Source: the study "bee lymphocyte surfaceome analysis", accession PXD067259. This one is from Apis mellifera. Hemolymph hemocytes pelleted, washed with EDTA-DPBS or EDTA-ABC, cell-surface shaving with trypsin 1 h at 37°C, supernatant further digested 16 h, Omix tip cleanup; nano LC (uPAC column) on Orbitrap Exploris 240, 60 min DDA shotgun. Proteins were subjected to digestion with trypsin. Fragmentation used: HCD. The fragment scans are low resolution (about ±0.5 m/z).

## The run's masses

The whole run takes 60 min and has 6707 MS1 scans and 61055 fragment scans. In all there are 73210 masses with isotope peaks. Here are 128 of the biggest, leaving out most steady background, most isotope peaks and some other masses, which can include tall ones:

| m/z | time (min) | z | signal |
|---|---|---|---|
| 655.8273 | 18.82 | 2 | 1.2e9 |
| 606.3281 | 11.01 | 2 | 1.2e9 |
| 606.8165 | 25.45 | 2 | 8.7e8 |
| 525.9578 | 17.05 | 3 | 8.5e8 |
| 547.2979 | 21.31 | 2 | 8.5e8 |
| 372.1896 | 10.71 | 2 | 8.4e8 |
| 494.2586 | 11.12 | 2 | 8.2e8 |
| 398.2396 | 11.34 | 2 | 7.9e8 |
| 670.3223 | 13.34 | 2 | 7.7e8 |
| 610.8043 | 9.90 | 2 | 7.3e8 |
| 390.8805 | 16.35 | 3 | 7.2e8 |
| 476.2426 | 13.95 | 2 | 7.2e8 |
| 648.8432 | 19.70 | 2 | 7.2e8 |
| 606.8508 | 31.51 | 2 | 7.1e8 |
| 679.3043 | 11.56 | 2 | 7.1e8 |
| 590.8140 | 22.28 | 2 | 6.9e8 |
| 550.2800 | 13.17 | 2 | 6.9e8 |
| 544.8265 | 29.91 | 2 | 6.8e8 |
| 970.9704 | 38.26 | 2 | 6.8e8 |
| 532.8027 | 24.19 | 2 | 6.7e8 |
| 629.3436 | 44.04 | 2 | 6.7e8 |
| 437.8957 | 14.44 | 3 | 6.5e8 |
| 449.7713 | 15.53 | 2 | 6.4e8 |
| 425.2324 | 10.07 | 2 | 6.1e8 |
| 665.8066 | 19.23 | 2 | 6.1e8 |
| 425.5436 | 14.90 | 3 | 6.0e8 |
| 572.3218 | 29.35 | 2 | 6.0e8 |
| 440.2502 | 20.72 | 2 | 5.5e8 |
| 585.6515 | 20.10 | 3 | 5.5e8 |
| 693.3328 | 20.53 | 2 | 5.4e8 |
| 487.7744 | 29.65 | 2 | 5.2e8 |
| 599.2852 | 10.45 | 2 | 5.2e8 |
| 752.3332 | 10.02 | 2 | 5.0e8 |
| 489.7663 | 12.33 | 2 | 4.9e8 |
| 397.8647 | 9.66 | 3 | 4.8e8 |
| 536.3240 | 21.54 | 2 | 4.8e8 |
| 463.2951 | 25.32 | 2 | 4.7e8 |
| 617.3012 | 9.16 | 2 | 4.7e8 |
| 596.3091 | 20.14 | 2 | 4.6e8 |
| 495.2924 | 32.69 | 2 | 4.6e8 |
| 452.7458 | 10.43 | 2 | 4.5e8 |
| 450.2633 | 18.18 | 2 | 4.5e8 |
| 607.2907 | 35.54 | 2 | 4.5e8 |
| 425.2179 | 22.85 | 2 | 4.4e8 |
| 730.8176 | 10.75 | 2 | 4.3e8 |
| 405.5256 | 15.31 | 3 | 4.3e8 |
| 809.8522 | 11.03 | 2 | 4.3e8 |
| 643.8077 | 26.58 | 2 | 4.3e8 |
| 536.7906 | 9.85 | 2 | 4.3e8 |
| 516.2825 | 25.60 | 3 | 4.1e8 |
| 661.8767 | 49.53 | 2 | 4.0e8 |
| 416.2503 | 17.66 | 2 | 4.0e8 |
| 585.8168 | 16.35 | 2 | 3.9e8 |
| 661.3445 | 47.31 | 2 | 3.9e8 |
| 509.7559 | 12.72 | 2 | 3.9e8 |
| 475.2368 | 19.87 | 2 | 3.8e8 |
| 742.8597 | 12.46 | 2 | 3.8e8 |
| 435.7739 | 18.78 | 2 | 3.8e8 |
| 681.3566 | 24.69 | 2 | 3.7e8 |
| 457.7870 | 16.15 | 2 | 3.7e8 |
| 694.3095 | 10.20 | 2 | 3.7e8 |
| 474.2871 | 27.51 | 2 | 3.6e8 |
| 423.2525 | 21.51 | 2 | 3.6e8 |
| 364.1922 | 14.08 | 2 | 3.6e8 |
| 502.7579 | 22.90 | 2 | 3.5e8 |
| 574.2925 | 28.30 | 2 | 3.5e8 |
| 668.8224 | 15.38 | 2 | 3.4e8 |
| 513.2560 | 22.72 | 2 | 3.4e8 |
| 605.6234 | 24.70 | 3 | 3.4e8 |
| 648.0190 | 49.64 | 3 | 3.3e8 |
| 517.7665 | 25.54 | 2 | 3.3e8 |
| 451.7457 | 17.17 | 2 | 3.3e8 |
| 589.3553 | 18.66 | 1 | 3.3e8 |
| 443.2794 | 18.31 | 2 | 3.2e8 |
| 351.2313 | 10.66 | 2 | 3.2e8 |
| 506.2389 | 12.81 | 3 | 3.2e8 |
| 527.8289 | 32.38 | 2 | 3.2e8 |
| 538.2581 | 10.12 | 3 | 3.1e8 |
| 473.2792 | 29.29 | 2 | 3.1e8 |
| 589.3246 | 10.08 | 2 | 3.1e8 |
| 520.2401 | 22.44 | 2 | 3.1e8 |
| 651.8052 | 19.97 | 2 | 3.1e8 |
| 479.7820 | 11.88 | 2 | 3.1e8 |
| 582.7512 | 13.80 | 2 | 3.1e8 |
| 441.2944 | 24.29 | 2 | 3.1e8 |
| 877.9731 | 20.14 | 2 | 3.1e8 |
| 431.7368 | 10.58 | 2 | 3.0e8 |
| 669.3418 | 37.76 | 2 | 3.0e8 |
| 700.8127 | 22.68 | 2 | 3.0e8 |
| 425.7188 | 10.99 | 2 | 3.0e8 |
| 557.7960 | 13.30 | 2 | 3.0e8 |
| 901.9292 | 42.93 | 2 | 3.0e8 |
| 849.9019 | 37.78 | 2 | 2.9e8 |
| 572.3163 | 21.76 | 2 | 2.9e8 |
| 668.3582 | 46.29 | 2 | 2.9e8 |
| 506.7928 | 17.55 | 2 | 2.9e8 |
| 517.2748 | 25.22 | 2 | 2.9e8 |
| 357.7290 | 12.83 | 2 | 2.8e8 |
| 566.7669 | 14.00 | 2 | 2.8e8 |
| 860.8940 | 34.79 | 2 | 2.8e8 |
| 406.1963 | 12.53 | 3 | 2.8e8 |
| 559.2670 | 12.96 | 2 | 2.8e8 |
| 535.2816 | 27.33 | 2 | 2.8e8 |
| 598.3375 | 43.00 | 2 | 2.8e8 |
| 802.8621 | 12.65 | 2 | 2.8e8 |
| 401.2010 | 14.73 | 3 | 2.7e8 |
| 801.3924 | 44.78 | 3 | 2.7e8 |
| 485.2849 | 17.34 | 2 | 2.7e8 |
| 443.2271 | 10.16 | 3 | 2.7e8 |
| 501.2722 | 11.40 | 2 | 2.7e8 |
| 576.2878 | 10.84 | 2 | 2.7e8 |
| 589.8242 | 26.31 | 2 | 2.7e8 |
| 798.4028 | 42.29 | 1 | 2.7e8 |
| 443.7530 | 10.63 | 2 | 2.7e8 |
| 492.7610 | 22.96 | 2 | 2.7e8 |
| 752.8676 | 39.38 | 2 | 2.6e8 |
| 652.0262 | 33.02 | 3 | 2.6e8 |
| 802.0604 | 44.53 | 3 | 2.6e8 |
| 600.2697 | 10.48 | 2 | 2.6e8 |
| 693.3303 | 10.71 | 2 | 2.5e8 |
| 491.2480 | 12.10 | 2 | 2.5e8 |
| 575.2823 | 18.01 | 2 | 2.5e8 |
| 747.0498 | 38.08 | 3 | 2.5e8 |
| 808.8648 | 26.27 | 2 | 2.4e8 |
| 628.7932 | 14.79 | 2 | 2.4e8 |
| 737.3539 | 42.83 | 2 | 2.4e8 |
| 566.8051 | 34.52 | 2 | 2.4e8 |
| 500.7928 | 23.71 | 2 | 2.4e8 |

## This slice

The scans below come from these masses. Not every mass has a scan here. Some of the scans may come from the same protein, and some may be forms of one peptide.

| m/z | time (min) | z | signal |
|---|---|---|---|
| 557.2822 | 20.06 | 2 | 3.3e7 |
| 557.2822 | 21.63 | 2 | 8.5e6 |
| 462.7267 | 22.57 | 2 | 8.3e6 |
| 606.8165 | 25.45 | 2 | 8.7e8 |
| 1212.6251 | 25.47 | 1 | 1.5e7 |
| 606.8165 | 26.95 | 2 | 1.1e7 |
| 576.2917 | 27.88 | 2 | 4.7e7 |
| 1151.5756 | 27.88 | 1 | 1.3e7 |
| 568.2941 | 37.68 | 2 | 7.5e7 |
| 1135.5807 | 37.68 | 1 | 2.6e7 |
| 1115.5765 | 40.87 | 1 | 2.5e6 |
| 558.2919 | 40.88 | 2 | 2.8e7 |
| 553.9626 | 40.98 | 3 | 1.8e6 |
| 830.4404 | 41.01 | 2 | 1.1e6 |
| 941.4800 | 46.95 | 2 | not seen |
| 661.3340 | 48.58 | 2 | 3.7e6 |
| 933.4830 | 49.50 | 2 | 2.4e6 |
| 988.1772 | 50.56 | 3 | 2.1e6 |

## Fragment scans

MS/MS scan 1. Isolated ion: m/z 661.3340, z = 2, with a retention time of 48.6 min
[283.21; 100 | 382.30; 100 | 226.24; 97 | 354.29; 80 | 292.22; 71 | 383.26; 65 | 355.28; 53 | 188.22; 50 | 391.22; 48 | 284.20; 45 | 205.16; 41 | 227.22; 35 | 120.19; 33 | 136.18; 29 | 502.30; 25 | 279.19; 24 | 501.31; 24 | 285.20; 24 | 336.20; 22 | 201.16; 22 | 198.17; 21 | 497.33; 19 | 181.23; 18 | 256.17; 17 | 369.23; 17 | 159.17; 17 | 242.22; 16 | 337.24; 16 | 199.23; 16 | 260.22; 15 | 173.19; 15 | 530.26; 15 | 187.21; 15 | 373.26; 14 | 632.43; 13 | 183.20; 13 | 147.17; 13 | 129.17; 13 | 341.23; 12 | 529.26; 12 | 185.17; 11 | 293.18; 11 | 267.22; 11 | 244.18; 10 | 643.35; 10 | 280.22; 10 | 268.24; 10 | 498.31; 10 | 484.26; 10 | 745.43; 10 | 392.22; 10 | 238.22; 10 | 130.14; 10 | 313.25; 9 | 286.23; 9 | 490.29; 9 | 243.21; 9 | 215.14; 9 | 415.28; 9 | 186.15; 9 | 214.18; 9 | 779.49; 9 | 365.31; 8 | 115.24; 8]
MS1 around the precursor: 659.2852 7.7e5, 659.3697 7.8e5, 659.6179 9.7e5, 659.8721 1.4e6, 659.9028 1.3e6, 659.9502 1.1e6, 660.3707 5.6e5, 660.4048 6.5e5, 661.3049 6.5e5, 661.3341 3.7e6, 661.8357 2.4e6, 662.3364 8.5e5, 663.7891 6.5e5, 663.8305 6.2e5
Peak labels: 205.16 is y1, 336.20 is y2, 292.22 is b2, 391.22 is b3, 490.29 is b4, 745.43 is b7, 187.21 is y1-H2O, 373.26 is b3-H2O, 159.17 is Imm-W, 392.22 is b3 isotope
Proposed peptide: YQVVPSALQMW (moderate)
Protein: Hexamerin 70b (Hex70b, Q6J4Q1), if the peptide is right

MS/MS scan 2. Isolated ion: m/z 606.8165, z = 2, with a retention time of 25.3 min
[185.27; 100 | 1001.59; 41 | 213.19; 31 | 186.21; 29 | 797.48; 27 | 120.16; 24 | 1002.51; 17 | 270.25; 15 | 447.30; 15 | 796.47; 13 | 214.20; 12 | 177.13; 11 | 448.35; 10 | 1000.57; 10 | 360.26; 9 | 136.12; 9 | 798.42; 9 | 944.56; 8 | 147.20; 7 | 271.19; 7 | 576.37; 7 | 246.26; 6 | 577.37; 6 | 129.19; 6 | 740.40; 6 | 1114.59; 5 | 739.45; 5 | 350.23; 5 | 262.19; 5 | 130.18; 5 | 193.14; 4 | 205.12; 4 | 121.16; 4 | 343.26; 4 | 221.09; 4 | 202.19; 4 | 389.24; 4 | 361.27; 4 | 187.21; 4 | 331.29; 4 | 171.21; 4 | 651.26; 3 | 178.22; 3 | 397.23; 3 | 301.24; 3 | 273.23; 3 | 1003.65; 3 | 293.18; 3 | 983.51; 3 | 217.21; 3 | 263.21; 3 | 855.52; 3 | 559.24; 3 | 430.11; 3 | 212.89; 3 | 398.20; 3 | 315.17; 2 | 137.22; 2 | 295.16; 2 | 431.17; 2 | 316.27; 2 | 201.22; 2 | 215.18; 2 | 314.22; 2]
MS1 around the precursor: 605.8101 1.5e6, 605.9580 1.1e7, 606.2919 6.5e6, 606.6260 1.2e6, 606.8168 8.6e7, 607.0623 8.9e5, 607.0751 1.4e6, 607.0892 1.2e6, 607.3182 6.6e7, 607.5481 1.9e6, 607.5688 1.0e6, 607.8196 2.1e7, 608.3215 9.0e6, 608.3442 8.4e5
Peak labels: 147.20 is y1, 246.26 is y2, 360.26 is y3, 447.30 is y4, 576.37 is y5, 739.45 is y6, 796.47 is y7, 1000.57 is y9, 213.19 is b2, 270.25 is b3, 129.19 is y1-H2O, 343.26 is y3-NH3, 559.24 is y5-NH3, 983.51 is y9-NH3, 185.27 is a2, 389.24 is a4, 120.16 is Imm-F, 136.12 is Imm-Y
Proposed peptide: VLGFGYESNVK (very strong)
Protein: Hexamerin 70b (Hex70b, Q6J4Q1)

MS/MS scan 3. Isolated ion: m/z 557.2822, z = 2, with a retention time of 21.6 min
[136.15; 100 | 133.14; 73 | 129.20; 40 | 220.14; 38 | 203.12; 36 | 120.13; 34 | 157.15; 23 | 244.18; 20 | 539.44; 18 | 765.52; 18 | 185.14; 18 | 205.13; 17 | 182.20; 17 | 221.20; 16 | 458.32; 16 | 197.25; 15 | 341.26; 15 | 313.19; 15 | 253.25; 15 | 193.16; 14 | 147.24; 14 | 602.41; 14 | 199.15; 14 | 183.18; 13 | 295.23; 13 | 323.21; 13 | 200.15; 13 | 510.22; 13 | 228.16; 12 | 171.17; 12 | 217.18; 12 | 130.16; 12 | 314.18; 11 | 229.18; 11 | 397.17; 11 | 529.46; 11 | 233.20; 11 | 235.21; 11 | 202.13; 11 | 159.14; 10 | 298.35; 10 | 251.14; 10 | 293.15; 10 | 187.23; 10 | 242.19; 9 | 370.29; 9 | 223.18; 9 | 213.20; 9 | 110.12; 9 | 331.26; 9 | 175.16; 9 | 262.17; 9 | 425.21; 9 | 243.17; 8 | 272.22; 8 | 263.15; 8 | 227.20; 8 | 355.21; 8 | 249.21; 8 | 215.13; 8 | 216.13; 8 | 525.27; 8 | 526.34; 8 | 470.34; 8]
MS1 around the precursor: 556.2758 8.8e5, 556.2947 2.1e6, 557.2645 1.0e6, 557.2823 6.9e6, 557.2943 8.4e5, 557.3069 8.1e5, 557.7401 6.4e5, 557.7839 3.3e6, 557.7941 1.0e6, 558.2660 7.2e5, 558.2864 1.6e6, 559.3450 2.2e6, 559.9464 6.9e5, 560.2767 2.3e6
Peak labels: 133.14 is y1, 220.14 is y2, 228.16 is b2, 341.26 is b3, 602.41 is b6, 765.52 is b7, 202.13 is y2-H2O, 203.12 is y2-NH3, 323.21 is b3-H2O, 370.29 is a4, 120.13 is Imm-F, 136.15 is Imm-Y
Proposed peptide: KVLGFGYESN (very strong)
Protein: Hexamerin 70b (Hex70b, Q6J4Q1)

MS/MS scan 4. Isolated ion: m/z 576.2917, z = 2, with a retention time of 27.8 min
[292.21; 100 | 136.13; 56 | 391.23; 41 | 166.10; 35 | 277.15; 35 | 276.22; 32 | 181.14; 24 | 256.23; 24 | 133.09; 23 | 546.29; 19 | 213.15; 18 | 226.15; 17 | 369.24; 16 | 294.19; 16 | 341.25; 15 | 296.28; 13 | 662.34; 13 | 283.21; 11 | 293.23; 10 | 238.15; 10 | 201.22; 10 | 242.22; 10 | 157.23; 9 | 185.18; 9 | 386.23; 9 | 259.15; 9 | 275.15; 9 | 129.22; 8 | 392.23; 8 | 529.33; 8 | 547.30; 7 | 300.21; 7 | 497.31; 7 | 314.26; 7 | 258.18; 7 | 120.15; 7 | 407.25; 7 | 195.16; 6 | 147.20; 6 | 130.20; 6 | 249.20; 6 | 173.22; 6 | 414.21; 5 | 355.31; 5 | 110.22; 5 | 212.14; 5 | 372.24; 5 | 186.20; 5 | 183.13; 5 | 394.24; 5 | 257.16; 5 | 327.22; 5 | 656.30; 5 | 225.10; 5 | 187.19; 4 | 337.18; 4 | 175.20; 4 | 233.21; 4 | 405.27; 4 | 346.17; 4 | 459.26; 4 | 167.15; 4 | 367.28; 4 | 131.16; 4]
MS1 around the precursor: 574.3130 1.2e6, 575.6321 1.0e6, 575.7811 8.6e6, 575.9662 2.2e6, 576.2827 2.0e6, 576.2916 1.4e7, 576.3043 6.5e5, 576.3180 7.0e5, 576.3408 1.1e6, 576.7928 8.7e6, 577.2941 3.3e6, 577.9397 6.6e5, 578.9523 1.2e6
Peak labels: 166.10 is y1, 294.19 is y2, 407.25 is y3, 662.34 is y6, 292.21 is b2, 391.23 is b3, 276.22 is y2-H2O, 277.15 is y2-NH3, 275.15 is b2-NH3, 656.30 is b6-H2O, 392.23 is b3 isotope
Proposed peptide: YQVVPSALQM(ox) (very strong)
Protein: Hexamerin 70b (Hex70b, Q6J4Q1)

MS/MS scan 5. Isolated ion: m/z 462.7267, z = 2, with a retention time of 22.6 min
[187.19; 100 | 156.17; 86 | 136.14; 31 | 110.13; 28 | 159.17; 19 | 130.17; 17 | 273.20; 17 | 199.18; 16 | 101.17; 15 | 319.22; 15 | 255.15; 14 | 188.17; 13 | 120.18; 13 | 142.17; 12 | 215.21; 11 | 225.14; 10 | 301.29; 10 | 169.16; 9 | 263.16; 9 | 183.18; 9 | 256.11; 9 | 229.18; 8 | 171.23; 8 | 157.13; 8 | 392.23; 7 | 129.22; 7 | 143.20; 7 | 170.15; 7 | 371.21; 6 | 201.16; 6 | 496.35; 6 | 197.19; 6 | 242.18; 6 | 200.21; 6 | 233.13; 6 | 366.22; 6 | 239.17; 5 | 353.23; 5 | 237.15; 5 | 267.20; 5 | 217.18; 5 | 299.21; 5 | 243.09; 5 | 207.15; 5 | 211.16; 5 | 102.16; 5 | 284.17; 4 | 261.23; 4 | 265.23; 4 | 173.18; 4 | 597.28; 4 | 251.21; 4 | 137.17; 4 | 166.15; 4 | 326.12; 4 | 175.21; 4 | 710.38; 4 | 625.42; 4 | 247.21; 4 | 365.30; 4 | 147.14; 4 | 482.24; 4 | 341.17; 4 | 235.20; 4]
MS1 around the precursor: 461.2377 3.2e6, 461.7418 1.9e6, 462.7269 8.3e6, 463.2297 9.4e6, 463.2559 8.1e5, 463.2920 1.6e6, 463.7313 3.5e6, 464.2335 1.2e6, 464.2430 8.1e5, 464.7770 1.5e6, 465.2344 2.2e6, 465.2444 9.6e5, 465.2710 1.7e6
Peak labels: 156.17 is y1, 319.22 is y2, 482.24 is y3, 597.28 is y4, 710.38 is y5, 215.21 is b2, 301.29 is y2-H2O, 197.19 is b2-H2O, 187.19 is a2, 110.13 is Imm-H, 136.14 is Imm-Y
Proposed peptide: TILDYYH (strong)
Protein: Hexamerin 70b (Hex70b, Q6J4Q1)

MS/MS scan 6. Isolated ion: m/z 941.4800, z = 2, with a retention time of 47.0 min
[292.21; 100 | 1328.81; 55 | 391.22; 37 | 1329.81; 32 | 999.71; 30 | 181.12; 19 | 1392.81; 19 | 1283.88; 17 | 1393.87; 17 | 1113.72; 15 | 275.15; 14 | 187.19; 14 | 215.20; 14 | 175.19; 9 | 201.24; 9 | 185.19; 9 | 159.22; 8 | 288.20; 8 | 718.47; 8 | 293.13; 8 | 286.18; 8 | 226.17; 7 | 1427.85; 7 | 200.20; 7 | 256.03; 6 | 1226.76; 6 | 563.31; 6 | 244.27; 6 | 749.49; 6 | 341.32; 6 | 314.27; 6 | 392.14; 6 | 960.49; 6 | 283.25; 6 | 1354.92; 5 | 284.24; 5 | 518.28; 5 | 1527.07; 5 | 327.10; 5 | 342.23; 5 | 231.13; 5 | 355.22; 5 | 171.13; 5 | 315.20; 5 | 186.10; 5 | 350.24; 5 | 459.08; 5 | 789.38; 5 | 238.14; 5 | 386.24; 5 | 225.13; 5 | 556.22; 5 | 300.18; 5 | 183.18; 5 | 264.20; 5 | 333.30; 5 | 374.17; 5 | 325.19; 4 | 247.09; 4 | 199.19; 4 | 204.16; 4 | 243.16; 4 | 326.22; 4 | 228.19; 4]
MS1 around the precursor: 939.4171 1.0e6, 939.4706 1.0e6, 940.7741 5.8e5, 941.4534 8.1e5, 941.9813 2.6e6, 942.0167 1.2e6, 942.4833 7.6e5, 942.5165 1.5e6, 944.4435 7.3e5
Relative to scan 4, this peptide measures about 730.38 Da heavier. The peaks in common include that scan's b2 and b3. Shifted by that mass: scan 4's y6 to 1392.81 (y12 here).
Peak labels: 175.19 is y1, 288.20 is y2, 563.31 is y5, 749.49 is y6, 1392.81 is y12, 292.21 is b2, 391.22 is b3, 275.15 is b2-NH3, 374.17 is b3-NH3, 264.20 is a2, 159.22 is Imm-W, 392.14 is b3 isotope, 1393.87 is y12 isotope
Proposed peptide: YQVVPSALQM(ox)WSTSLR (strong)
Protein: Hexamerin 70b (Hex70b, Q6J4Q1)

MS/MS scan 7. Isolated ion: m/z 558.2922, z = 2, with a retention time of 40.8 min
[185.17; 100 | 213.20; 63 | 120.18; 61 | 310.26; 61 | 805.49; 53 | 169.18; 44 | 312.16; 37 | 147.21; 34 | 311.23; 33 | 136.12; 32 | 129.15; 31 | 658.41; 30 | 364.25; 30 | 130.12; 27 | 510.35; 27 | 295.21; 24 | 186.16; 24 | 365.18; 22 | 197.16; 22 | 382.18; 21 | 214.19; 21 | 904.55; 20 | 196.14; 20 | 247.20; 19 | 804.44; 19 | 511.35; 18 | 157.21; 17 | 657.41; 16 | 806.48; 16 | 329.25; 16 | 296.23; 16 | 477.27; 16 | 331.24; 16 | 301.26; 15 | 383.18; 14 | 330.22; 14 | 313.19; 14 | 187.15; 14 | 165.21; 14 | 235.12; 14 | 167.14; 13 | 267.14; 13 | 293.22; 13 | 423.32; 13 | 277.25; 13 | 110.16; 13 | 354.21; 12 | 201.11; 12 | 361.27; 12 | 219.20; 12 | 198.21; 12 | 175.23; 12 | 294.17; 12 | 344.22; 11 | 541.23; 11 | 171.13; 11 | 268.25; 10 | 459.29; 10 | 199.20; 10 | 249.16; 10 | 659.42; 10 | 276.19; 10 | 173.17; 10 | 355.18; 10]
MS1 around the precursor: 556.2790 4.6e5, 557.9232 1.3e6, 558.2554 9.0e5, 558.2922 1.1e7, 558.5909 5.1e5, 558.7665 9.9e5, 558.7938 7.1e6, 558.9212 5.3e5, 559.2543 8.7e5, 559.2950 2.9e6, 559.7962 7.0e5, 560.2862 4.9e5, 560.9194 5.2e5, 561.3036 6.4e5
Peak labels: 147.21 is y1, 310.26 is y2, 423.32 is y3, 510.35 is y4, 657.41 is y5, 329.25 is y5 2+, 804.44 is y6, 213.20 is b2, 312.16 is b3, 459.29 is b4, 129.15 is y1-H2O, 293.22 is y2-NH3, 185.17 is a2, 120.18 is Imm-F, 136.12 is Imm-Y
Proposed peptide: DPVFFSIYK (very strong)
Protein: Hexamerin 70b (Hex70b, Q6J4Q1)

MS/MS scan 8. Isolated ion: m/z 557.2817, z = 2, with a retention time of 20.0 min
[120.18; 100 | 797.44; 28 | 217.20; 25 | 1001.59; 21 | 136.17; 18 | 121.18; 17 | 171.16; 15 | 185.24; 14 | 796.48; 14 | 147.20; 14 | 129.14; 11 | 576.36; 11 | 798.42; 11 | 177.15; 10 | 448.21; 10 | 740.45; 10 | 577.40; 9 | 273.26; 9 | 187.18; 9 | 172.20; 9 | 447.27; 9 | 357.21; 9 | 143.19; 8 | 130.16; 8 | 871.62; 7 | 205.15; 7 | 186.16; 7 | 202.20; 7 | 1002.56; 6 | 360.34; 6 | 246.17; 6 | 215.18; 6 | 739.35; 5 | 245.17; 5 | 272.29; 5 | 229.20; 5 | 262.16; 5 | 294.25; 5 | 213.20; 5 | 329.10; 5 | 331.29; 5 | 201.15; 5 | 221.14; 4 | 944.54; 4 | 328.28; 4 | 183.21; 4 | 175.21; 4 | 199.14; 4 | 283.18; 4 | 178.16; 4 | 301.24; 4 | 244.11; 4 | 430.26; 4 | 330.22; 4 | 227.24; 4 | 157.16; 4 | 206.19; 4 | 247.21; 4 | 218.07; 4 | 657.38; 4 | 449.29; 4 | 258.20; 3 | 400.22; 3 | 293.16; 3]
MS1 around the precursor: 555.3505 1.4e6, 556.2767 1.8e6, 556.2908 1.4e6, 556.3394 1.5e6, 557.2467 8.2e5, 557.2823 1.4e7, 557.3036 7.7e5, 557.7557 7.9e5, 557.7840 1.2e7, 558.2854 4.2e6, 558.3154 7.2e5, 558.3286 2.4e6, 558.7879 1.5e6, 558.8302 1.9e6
Against scan 2, this peptide measures about 99.07 Da lighter. The peaks in common include that scan's y1, y2, y3, y4, y5, y6 and y7. Moved by the same mass: scan 2's b3 to 171.16 (b2 here).
Peak labels: 147.20 is y1, 246.17 is y2, 360.34 is y3, 447.27 is y4, 576.36 is y5, 739.35 is y6, 796.48 is y7, 171.16 is b2, 129.14 is y1-H2O, 229.20 is y2-NH3, 430.26 is y4-NH3, 357.21 is b4-H2O, 143.19 is a2, 120.18 is Imm-F, 136.17 is Imm-Y
Proposed peptide: LGFGYESNVK (very strong)
Protein: Hexamerin 70b (Hex70b, Q6J4Q1)

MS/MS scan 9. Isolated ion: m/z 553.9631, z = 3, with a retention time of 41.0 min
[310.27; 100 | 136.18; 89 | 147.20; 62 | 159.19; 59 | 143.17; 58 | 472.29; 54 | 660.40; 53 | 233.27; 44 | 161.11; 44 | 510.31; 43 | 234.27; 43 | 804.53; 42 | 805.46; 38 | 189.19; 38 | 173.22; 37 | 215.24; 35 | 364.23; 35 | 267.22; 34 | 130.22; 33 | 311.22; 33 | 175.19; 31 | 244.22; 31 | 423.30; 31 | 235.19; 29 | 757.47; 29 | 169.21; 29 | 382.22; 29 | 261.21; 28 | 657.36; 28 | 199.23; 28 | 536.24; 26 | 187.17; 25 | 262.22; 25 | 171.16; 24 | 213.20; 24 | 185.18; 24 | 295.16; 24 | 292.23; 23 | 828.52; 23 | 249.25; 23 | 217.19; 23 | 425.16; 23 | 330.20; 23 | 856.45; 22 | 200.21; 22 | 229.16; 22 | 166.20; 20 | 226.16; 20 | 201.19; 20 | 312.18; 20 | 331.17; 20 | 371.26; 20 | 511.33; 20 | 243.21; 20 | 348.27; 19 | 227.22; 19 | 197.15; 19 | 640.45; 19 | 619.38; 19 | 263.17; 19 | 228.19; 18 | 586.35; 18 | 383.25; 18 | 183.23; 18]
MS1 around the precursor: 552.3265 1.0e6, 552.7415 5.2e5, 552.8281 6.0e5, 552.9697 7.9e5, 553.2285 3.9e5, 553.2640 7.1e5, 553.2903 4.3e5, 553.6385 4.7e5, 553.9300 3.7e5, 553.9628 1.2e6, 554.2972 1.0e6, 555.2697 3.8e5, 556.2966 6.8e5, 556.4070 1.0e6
Against scan 7, the neutral mass is about 544.30 Da heavier. Recurring here: that scan's y1, y2, y3, y4, y5 and y6. Shifted by that mass: scan 7's b3 to 856.45 (b8 here).
Peak labels: 147.20 is y1, 310.27 is y2, 423.30 is y3, 510.31 is y4, 657.36 is y5, 804.53 is y6, 189.19 is b2, 660.40 is b6, 856.45 is b8, 619.38 is b11 2+, 292.23 is y2-H2O, 640.45 is y5-NH3, 171.16 is b2-H2O, 371.26 is b4-H2O, 161.11 is a2, 757.47 is b7 or b13 2+, 136.18 is Imm-Y
Proposed peptide: STSLRDPVFFSIYK (very strong)
Protein: Hexamerin 70b (Hex70b, Q6J4Q1)

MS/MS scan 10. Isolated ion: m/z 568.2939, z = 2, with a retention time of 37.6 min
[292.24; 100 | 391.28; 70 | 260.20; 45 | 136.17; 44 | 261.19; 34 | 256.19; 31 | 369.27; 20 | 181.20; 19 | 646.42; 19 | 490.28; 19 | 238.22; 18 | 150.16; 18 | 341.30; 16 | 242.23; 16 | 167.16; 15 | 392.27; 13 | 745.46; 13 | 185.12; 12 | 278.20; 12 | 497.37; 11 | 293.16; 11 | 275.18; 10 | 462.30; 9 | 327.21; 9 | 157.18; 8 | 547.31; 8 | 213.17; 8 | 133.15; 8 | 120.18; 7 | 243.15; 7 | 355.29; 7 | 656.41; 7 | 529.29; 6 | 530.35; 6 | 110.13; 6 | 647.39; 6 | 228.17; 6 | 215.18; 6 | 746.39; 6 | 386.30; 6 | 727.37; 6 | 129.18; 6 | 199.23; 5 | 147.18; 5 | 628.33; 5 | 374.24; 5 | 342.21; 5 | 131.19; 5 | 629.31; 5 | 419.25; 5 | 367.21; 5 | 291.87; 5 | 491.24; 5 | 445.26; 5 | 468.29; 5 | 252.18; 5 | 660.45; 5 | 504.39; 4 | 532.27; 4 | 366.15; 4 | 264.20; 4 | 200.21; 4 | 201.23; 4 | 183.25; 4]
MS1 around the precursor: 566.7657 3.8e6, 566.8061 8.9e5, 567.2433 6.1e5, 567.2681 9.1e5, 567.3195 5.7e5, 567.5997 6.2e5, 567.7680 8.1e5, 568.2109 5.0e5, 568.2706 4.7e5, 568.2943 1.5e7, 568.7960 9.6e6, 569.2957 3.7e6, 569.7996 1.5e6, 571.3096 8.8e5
Compared with scan 4, this peptide measures about 16.00 Da lighter. The peaks in common include scan 4's b2. Shifted by that mass: scan 4's y1 to 150.16, y2 to 278.20, y6 to 646.42.
Peak labels: 150.16 is y1, 278.20 is y2, 462.30 is y4, 646.42 is y6, 292.24 is b2, 490.28 is b4, 260.20 is y2-H2O, 445.26 is y4-NH3, 532.27 is y5-NH3, 628.33 is y6-H2O, 275.18 is b2-NH3, 656.41 is b6-H2O, 264.20 is a2, 391.28 is y3 or b3, 745.46 is y7 or b7, 491.24 is b4 isotope, 647.39 is y6 isotope
Proposed peptide: YQVVPSALQM (very strong)
Protein: Hexamerin 70b (Hex70b, Q6J4Q1)

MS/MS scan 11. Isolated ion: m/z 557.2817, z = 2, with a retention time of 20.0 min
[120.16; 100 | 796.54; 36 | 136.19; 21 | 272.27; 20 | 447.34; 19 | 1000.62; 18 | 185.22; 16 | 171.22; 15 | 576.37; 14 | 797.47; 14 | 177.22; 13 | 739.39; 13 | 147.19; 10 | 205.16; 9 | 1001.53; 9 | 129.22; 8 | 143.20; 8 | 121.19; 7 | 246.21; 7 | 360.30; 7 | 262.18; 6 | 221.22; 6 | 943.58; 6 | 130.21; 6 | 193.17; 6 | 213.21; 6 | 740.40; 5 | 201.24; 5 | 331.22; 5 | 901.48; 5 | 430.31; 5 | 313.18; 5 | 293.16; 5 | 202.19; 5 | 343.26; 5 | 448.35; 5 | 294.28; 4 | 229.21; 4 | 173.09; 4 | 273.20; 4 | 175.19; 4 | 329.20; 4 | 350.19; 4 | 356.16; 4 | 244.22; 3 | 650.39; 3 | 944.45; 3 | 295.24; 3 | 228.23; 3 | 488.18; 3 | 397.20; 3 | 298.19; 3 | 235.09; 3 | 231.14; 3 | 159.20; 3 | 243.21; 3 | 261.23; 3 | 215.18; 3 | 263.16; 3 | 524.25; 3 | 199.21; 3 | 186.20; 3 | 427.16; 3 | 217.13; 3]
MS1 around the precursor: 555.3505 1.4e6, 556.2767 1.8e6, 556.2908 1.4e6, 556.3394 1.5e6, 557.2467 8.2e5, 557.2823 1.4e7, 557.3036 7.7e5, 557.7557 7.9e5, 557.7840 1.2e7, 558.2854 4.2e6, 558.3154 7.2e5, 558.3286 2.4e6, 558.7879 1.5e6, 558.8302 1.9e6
Same precursor as scan 8 and at about the same time. Recurring here: scan 8's b2, y1, y2, y3, y4, y5, y6 and y7.
Peak labels: 147.19 is y1, 246.21 is y2, 360.30 is y3, 447.34 is y4, 576.37 is y5, 739.39 is y6, 796.54 is y7, 943.58 is y8, 1000.62 is y9, 171.22 is b2, 129.22 is y1-H2O, 228.23 is y2-H2O, 229.21 is y2-NH3, 343.26 is y3-NH3, 430.31 is y4-NH3, 143.20 is a2, 120.16 is Imm-F, 136.19 is Imm-Y, 448.35 is y4 isotope, 740.40 is y6 isotope, 797.47 is y7 isotope, 944.45 is y8 isotope, 1001.53 is y9 isotope
Proposed peptide: LGFGYESNVK (very strong)
Protein: Hexamerin 70b (Hex70b, Q6J4Q1)

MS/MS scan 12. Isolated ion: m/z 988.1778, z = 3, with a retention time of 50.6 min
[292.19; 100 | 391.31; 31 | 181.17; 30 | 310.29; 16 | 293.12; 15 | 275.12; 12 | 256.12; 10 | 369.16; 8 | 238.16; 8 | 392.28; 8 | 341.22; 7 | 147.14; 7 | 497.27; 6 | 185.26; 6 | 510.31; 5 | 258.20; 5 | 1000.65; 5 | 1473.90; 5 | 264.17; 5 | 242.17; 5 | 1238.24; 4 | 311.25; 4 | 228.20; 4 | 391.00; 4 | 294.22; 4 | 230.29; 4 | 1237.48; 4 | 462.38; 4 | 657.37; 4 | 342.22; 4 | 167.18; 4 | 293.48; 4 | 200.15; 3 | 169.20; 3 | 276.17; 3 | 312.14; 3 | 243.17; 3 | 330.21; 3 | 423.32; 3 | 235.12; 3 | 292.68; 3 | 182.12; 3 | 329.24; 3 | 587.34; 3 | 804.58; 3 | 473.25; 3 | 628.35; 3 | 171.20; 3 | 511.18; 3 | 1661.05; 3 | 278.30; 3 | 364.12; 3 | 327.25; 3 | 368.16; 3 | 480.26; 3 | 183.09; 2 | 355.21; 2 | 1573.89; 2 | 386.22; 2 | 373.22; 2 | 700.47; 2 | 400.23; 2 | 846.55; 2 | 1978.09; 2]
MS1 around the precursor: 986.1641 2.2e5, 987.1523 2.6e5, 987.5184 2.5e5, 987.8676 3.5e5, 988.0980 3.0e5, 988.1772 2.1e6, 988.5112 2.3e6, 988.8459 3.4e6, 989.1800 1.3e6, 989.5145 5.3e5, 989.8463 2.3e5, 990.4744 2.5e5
Compared with scan 9, this peptide measures about 1302.64 Da heavier. The peaks in common include that scan's y1, y2, y3, y4 and y6.
Peak labels: 147.14 is y1, 310.29 is y2, 423.32 is y3, 510.31 is y4, 256.12 is y4 2+, 329.24 is y5 2+, 804.58 is y6, 1000.65 is y8, 1237.48 is y21 2+, 292.19 is b2, 391.31 is b3, 587.34 is b5, 846.55 is b15 2+, 275.12 is b2-NH3, 473.25 is b4-NH3, 264.17 is a2, 392.28 is b3 isotope
Proposed peptide: YQVVPSALQMWSTSLRDPVFFSIYK (strong)
Protein: Hexamerin 70b (Hex70b, Q6J4Q1)

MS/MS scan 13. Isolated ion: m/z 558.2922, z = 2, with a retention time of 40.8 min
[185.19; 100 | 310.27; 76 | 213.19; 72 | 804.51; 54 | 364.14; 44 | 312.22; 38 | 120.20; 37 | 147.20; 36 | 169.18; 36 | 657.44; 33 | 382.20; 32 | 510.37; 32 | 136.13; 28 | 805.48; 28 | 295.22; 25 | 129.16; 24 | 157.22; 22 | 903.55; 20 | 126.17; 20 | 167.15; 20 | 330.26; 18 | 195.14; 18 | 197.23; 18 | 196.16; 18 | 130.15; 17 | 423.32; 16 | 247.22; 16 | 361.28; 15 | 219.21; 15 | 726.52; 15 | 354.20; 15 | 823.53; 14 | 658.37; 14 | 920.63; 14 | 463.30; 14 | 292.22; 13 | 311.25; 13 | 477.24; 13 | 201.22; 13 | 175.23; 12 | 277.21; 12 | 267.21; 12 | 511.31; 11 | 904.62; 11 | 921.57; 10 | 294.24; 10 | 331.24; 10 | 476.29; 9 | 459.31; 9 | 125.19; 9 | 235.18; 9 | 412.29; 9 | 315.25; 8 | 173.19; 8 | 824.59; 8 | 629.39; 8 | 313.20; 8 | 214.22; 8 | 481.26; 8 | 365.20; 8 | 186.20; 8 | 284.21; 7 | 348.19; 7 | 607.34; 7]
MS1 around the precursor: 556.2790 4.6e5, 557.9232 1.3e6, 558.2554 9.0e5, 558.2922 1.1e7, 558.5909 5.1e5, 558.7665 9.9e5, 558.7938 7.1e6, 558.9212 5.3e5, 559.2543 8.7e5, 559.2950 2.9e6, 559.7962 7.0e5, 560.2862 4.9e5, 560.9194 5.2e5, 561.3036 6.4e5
The same precursor as scan 7 and at about the same time. Shared peaks include scan 7's b3, b4, y1, y2, y3, y4, y5 and y6.
Peak labels: 147.20 is y1, 310.27 is y2, 423.32 is y3, 510.37 is y4, 657.44 is y5, 804.51 is y6, 903.55 is y7, 213.19 is b2, 312.22 is b3, 459.31 is b4, 129.16 is y1-H2O, 292.22 is y2-H2O, 195.14 is b2-H2O, 294.24 is b3-H2O, 185.19 is a2, 284.21 is a3, 120.20 is Imm-F, 136.13 is Imm-Y, 511.31 is y4 isotope, 658.37 is y5 isotope, 805.48 is y6 isotope, 904.62 is y7 isotope
Proposed peptide: DPVFFSIYK (very strong)
Protein: Hexamerin 70b (Hex70b, Q6J4Q1)

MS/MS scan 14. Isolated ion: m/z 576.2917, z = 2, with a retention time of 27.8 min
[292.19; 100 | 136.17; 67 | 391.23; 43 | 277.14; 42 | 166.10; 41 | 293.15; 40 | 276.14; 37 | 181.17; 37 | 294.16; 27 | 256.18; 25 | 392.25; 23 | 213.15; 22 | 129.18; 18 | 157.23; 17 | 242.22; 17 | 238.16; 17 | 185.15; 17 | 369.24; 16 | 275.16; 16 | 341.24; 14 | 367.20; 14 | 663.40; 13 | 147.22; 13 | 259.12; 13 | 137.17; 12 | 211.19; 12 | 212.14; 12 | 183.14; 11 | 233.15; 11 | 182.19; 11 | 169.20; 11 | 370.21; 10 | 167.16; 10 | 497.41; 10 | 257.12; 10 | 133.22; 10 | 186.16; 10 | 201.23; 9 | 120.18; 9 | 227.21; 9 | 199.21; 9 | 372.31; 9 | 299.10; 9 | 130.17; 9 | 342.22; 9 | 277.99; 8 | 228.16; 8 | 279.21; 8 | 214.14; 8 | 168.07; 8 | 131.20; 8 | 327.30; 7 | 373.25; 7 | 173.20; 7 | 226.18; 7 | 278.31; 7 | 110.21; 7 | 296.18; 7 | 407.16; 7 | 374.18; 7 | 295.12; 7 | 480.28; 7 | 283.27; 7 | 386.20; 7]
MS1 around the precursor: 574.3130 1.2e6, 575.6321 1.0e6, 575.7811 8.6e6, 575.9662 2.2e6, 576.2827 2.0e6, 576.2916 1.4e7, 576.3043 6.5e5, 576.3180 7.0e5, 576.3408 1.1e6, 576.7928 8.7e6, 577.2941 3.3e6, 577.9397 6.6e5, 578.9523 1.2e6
The same precursor as scan 4 and at about the same time. Recurring here: that scan's b2, b3, y1 and y3.
Peak labels: 166.10 is y1, 407.16 is y3, 292.19 is b2, 391.23 is b3, 276.14 is y2-H2O, 275.16 is b2-NH3
Proposed peptide: YQVVPSALQM(ox) (very strong)
Protein: Hexamerin 70b (Hex70b, Q6J4Q1)

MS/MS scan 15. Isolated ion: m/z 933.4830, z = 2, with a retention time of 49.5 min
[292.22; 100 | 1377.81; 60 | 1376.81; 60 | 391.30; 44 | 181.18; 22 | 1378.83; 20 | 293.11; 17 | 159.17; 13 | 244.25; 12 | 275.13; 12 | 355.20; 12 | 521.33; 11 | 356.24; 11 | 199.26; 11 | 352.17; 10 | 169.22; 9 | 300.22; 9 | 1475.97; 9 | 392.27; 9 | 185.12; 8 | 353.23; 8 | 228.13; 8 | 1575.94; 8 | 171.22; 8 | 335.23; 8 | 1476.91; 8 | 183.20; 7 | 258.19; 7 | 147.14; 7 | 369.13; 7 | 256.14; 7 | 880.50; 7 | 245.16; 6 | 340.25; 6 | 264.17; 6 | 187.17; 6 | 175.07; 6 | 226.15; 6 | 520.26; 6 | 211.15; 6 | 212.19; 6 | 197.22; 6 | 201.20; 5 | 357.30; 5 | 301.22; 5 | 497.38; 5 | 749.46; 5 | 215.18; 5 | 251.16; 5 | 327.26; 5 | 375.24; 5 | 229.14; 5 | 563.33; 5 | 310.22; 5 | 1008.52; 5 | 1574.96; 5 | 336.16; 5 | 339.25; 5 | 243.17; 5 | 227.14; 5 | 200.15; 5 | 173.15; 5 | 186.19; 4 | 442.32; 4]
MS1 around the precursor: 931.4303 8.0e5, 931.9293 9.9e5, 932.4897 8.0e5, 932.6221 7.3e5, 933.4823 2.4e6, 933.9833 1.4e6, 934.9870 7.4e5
Compared with scan 6, this peptide measures about 15.99 Da lighter. Recurring here: that scan's b2, b3, y1, y5 and y6. Shifted by that mass: scan 6's y12 to 1376.81.
Peak labels: 175.07 is y1, 375.24 is y3, 563.33 is y5, 749.46 is y6, 880.50 is y7, 1008.52 is y8, 1376.81 is y12, 1475.97 is y13, 1574.96 is y14, 292.22 is b2, 391.30 is b3, 275.13 is b2-NH3, 264.17 is a2, 159.17 is Imm-W, 392.27 is b3 isotope, 1377.81 is y12 isotope, 1476.91 is y13 isotope
Proposed peptide: YQVVPSALQMWSTSLR (very strong)
Protein: Hexamerin 70b (Hex70b, Q6J4Q1)

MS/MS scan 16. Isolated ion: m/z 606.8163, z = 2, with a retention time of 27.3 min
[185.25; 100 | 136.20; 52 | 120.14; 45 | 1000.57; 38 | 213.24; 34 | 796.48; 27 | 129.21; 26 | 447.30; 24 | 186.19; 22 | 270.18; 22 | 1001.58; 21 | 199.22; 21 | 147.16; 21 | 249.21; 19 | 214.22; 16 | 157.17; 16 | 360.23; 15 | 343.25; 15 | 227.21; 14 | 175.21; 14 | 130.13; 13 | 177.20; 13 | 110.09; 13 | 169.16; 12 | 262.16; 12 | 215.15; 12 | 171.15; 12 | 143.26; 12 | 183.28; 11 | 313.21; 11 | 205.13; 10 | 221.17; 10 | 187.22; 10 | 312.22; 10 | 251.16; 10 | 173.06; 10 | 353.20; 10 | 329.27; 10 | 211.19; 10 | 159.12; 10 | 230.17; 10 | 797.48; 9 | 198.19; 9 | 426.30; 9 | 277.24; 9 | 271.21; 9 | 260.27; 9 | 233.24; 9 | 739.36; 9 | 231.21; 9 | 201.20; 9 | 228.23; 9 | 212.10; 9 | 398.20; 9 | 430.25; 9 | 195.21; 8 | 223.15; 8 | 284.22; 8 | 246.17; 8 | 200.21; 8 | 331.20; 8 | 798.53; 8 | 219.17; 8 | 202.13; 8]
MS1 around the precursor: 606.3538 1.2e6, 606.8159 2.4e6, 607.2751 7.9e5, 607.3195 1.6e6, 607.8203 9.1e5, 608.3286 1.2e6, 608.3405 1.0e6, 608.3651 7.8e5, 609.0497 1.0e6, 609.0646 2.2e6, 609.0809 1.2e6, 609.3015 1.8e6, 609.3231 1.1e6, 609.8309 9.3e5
Same precursor as scan 2, but 2 min later. Shared peaks include that scan's b3, y1, y2, y3, y4, y6, y7 and y9.
Peak labels: 147.16 is y1, 246.17 is y2, 360.23 is y3, 447.30 is y4, 739.36 is y6, 796.48 is y7, 1000.57 is y9, 213.24 is b2, 270.18 is b3, 343.25 is y3-NH3, 430.25 is y4-NH3, 195.21 is b2-H2O, 185.25 is a2, 120.14 is Imm-F, 136.20 is Imm-Y, 797.48 is y7 isotope, 1001.58 is y9 isotope
Proposed peptide: VLGFGYESNVK (very strong)
Protein: Hexamerin 70b (Hex70b, Q6J4Q1)

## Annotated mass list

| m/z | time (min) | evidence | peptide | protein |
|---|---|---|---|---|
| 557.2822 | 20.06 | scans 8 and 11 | LGFGYESNVK | Hex70b |
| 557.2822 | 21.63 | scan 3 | KVLGFGYESN | Hex70b |
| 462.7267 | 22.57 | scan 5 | TILDYYH | Hex70b |
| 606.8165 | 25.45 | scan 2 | VLGFGYESNVK | Hex70b |
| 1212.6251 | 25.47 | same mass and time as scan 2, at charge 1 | VLGFGYESNVK | Hex70b |
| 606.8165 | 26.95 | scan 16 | VLGFGYESNVK | Hex70b |
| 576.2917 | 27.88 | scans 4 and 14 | YQVVPSALQM(ox) | Hex70b |
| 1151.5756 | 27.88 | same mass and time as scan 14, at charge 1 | YQVVPSALQM(ox) | Hex70b |
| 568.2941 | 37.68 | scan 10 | YQVVPSALQM | Hex70b |
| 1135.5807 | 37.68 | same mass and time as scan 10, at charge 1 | YQVVPSALQM | Hex70b |
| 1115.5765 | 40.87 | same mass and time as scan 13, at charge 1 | DPVFFSIYK | Hex70b |
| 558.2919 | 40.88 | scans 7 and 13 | DPVFFSIYK | Hex70b |
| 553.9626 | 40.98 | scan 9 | STSLRDPVFFSIYK | Hex70b |
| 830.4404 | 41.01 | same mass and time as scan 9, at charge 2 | STSLRDPVFFSIYK | Hex70b |
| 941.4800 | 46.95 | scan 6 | YQVVPSALQM(ox)WSTSLR | Hex70b |
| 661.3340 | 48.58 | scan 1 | YQVVPSALQMW (uncertain) | Hex70b, if the peptide is right |
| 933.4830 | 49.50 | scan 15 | YQVVPSALQMWSTSLR | Hex70b |
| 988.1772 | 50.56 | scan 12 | YQVVPSALQMWSTSLRDPVFFSIYK | Hex70b |

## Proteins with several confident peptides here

- Scans 2, 3, 4, 5, 6, 7, 8, 9, 10, 11, 12, 13, 14, 15 and 16: 9 peptides of Hexamerin 70b (Hex70b, Q6J4Q1). These scans cover residues 386-429 of its 683 residues. Scan 1 may belong here too.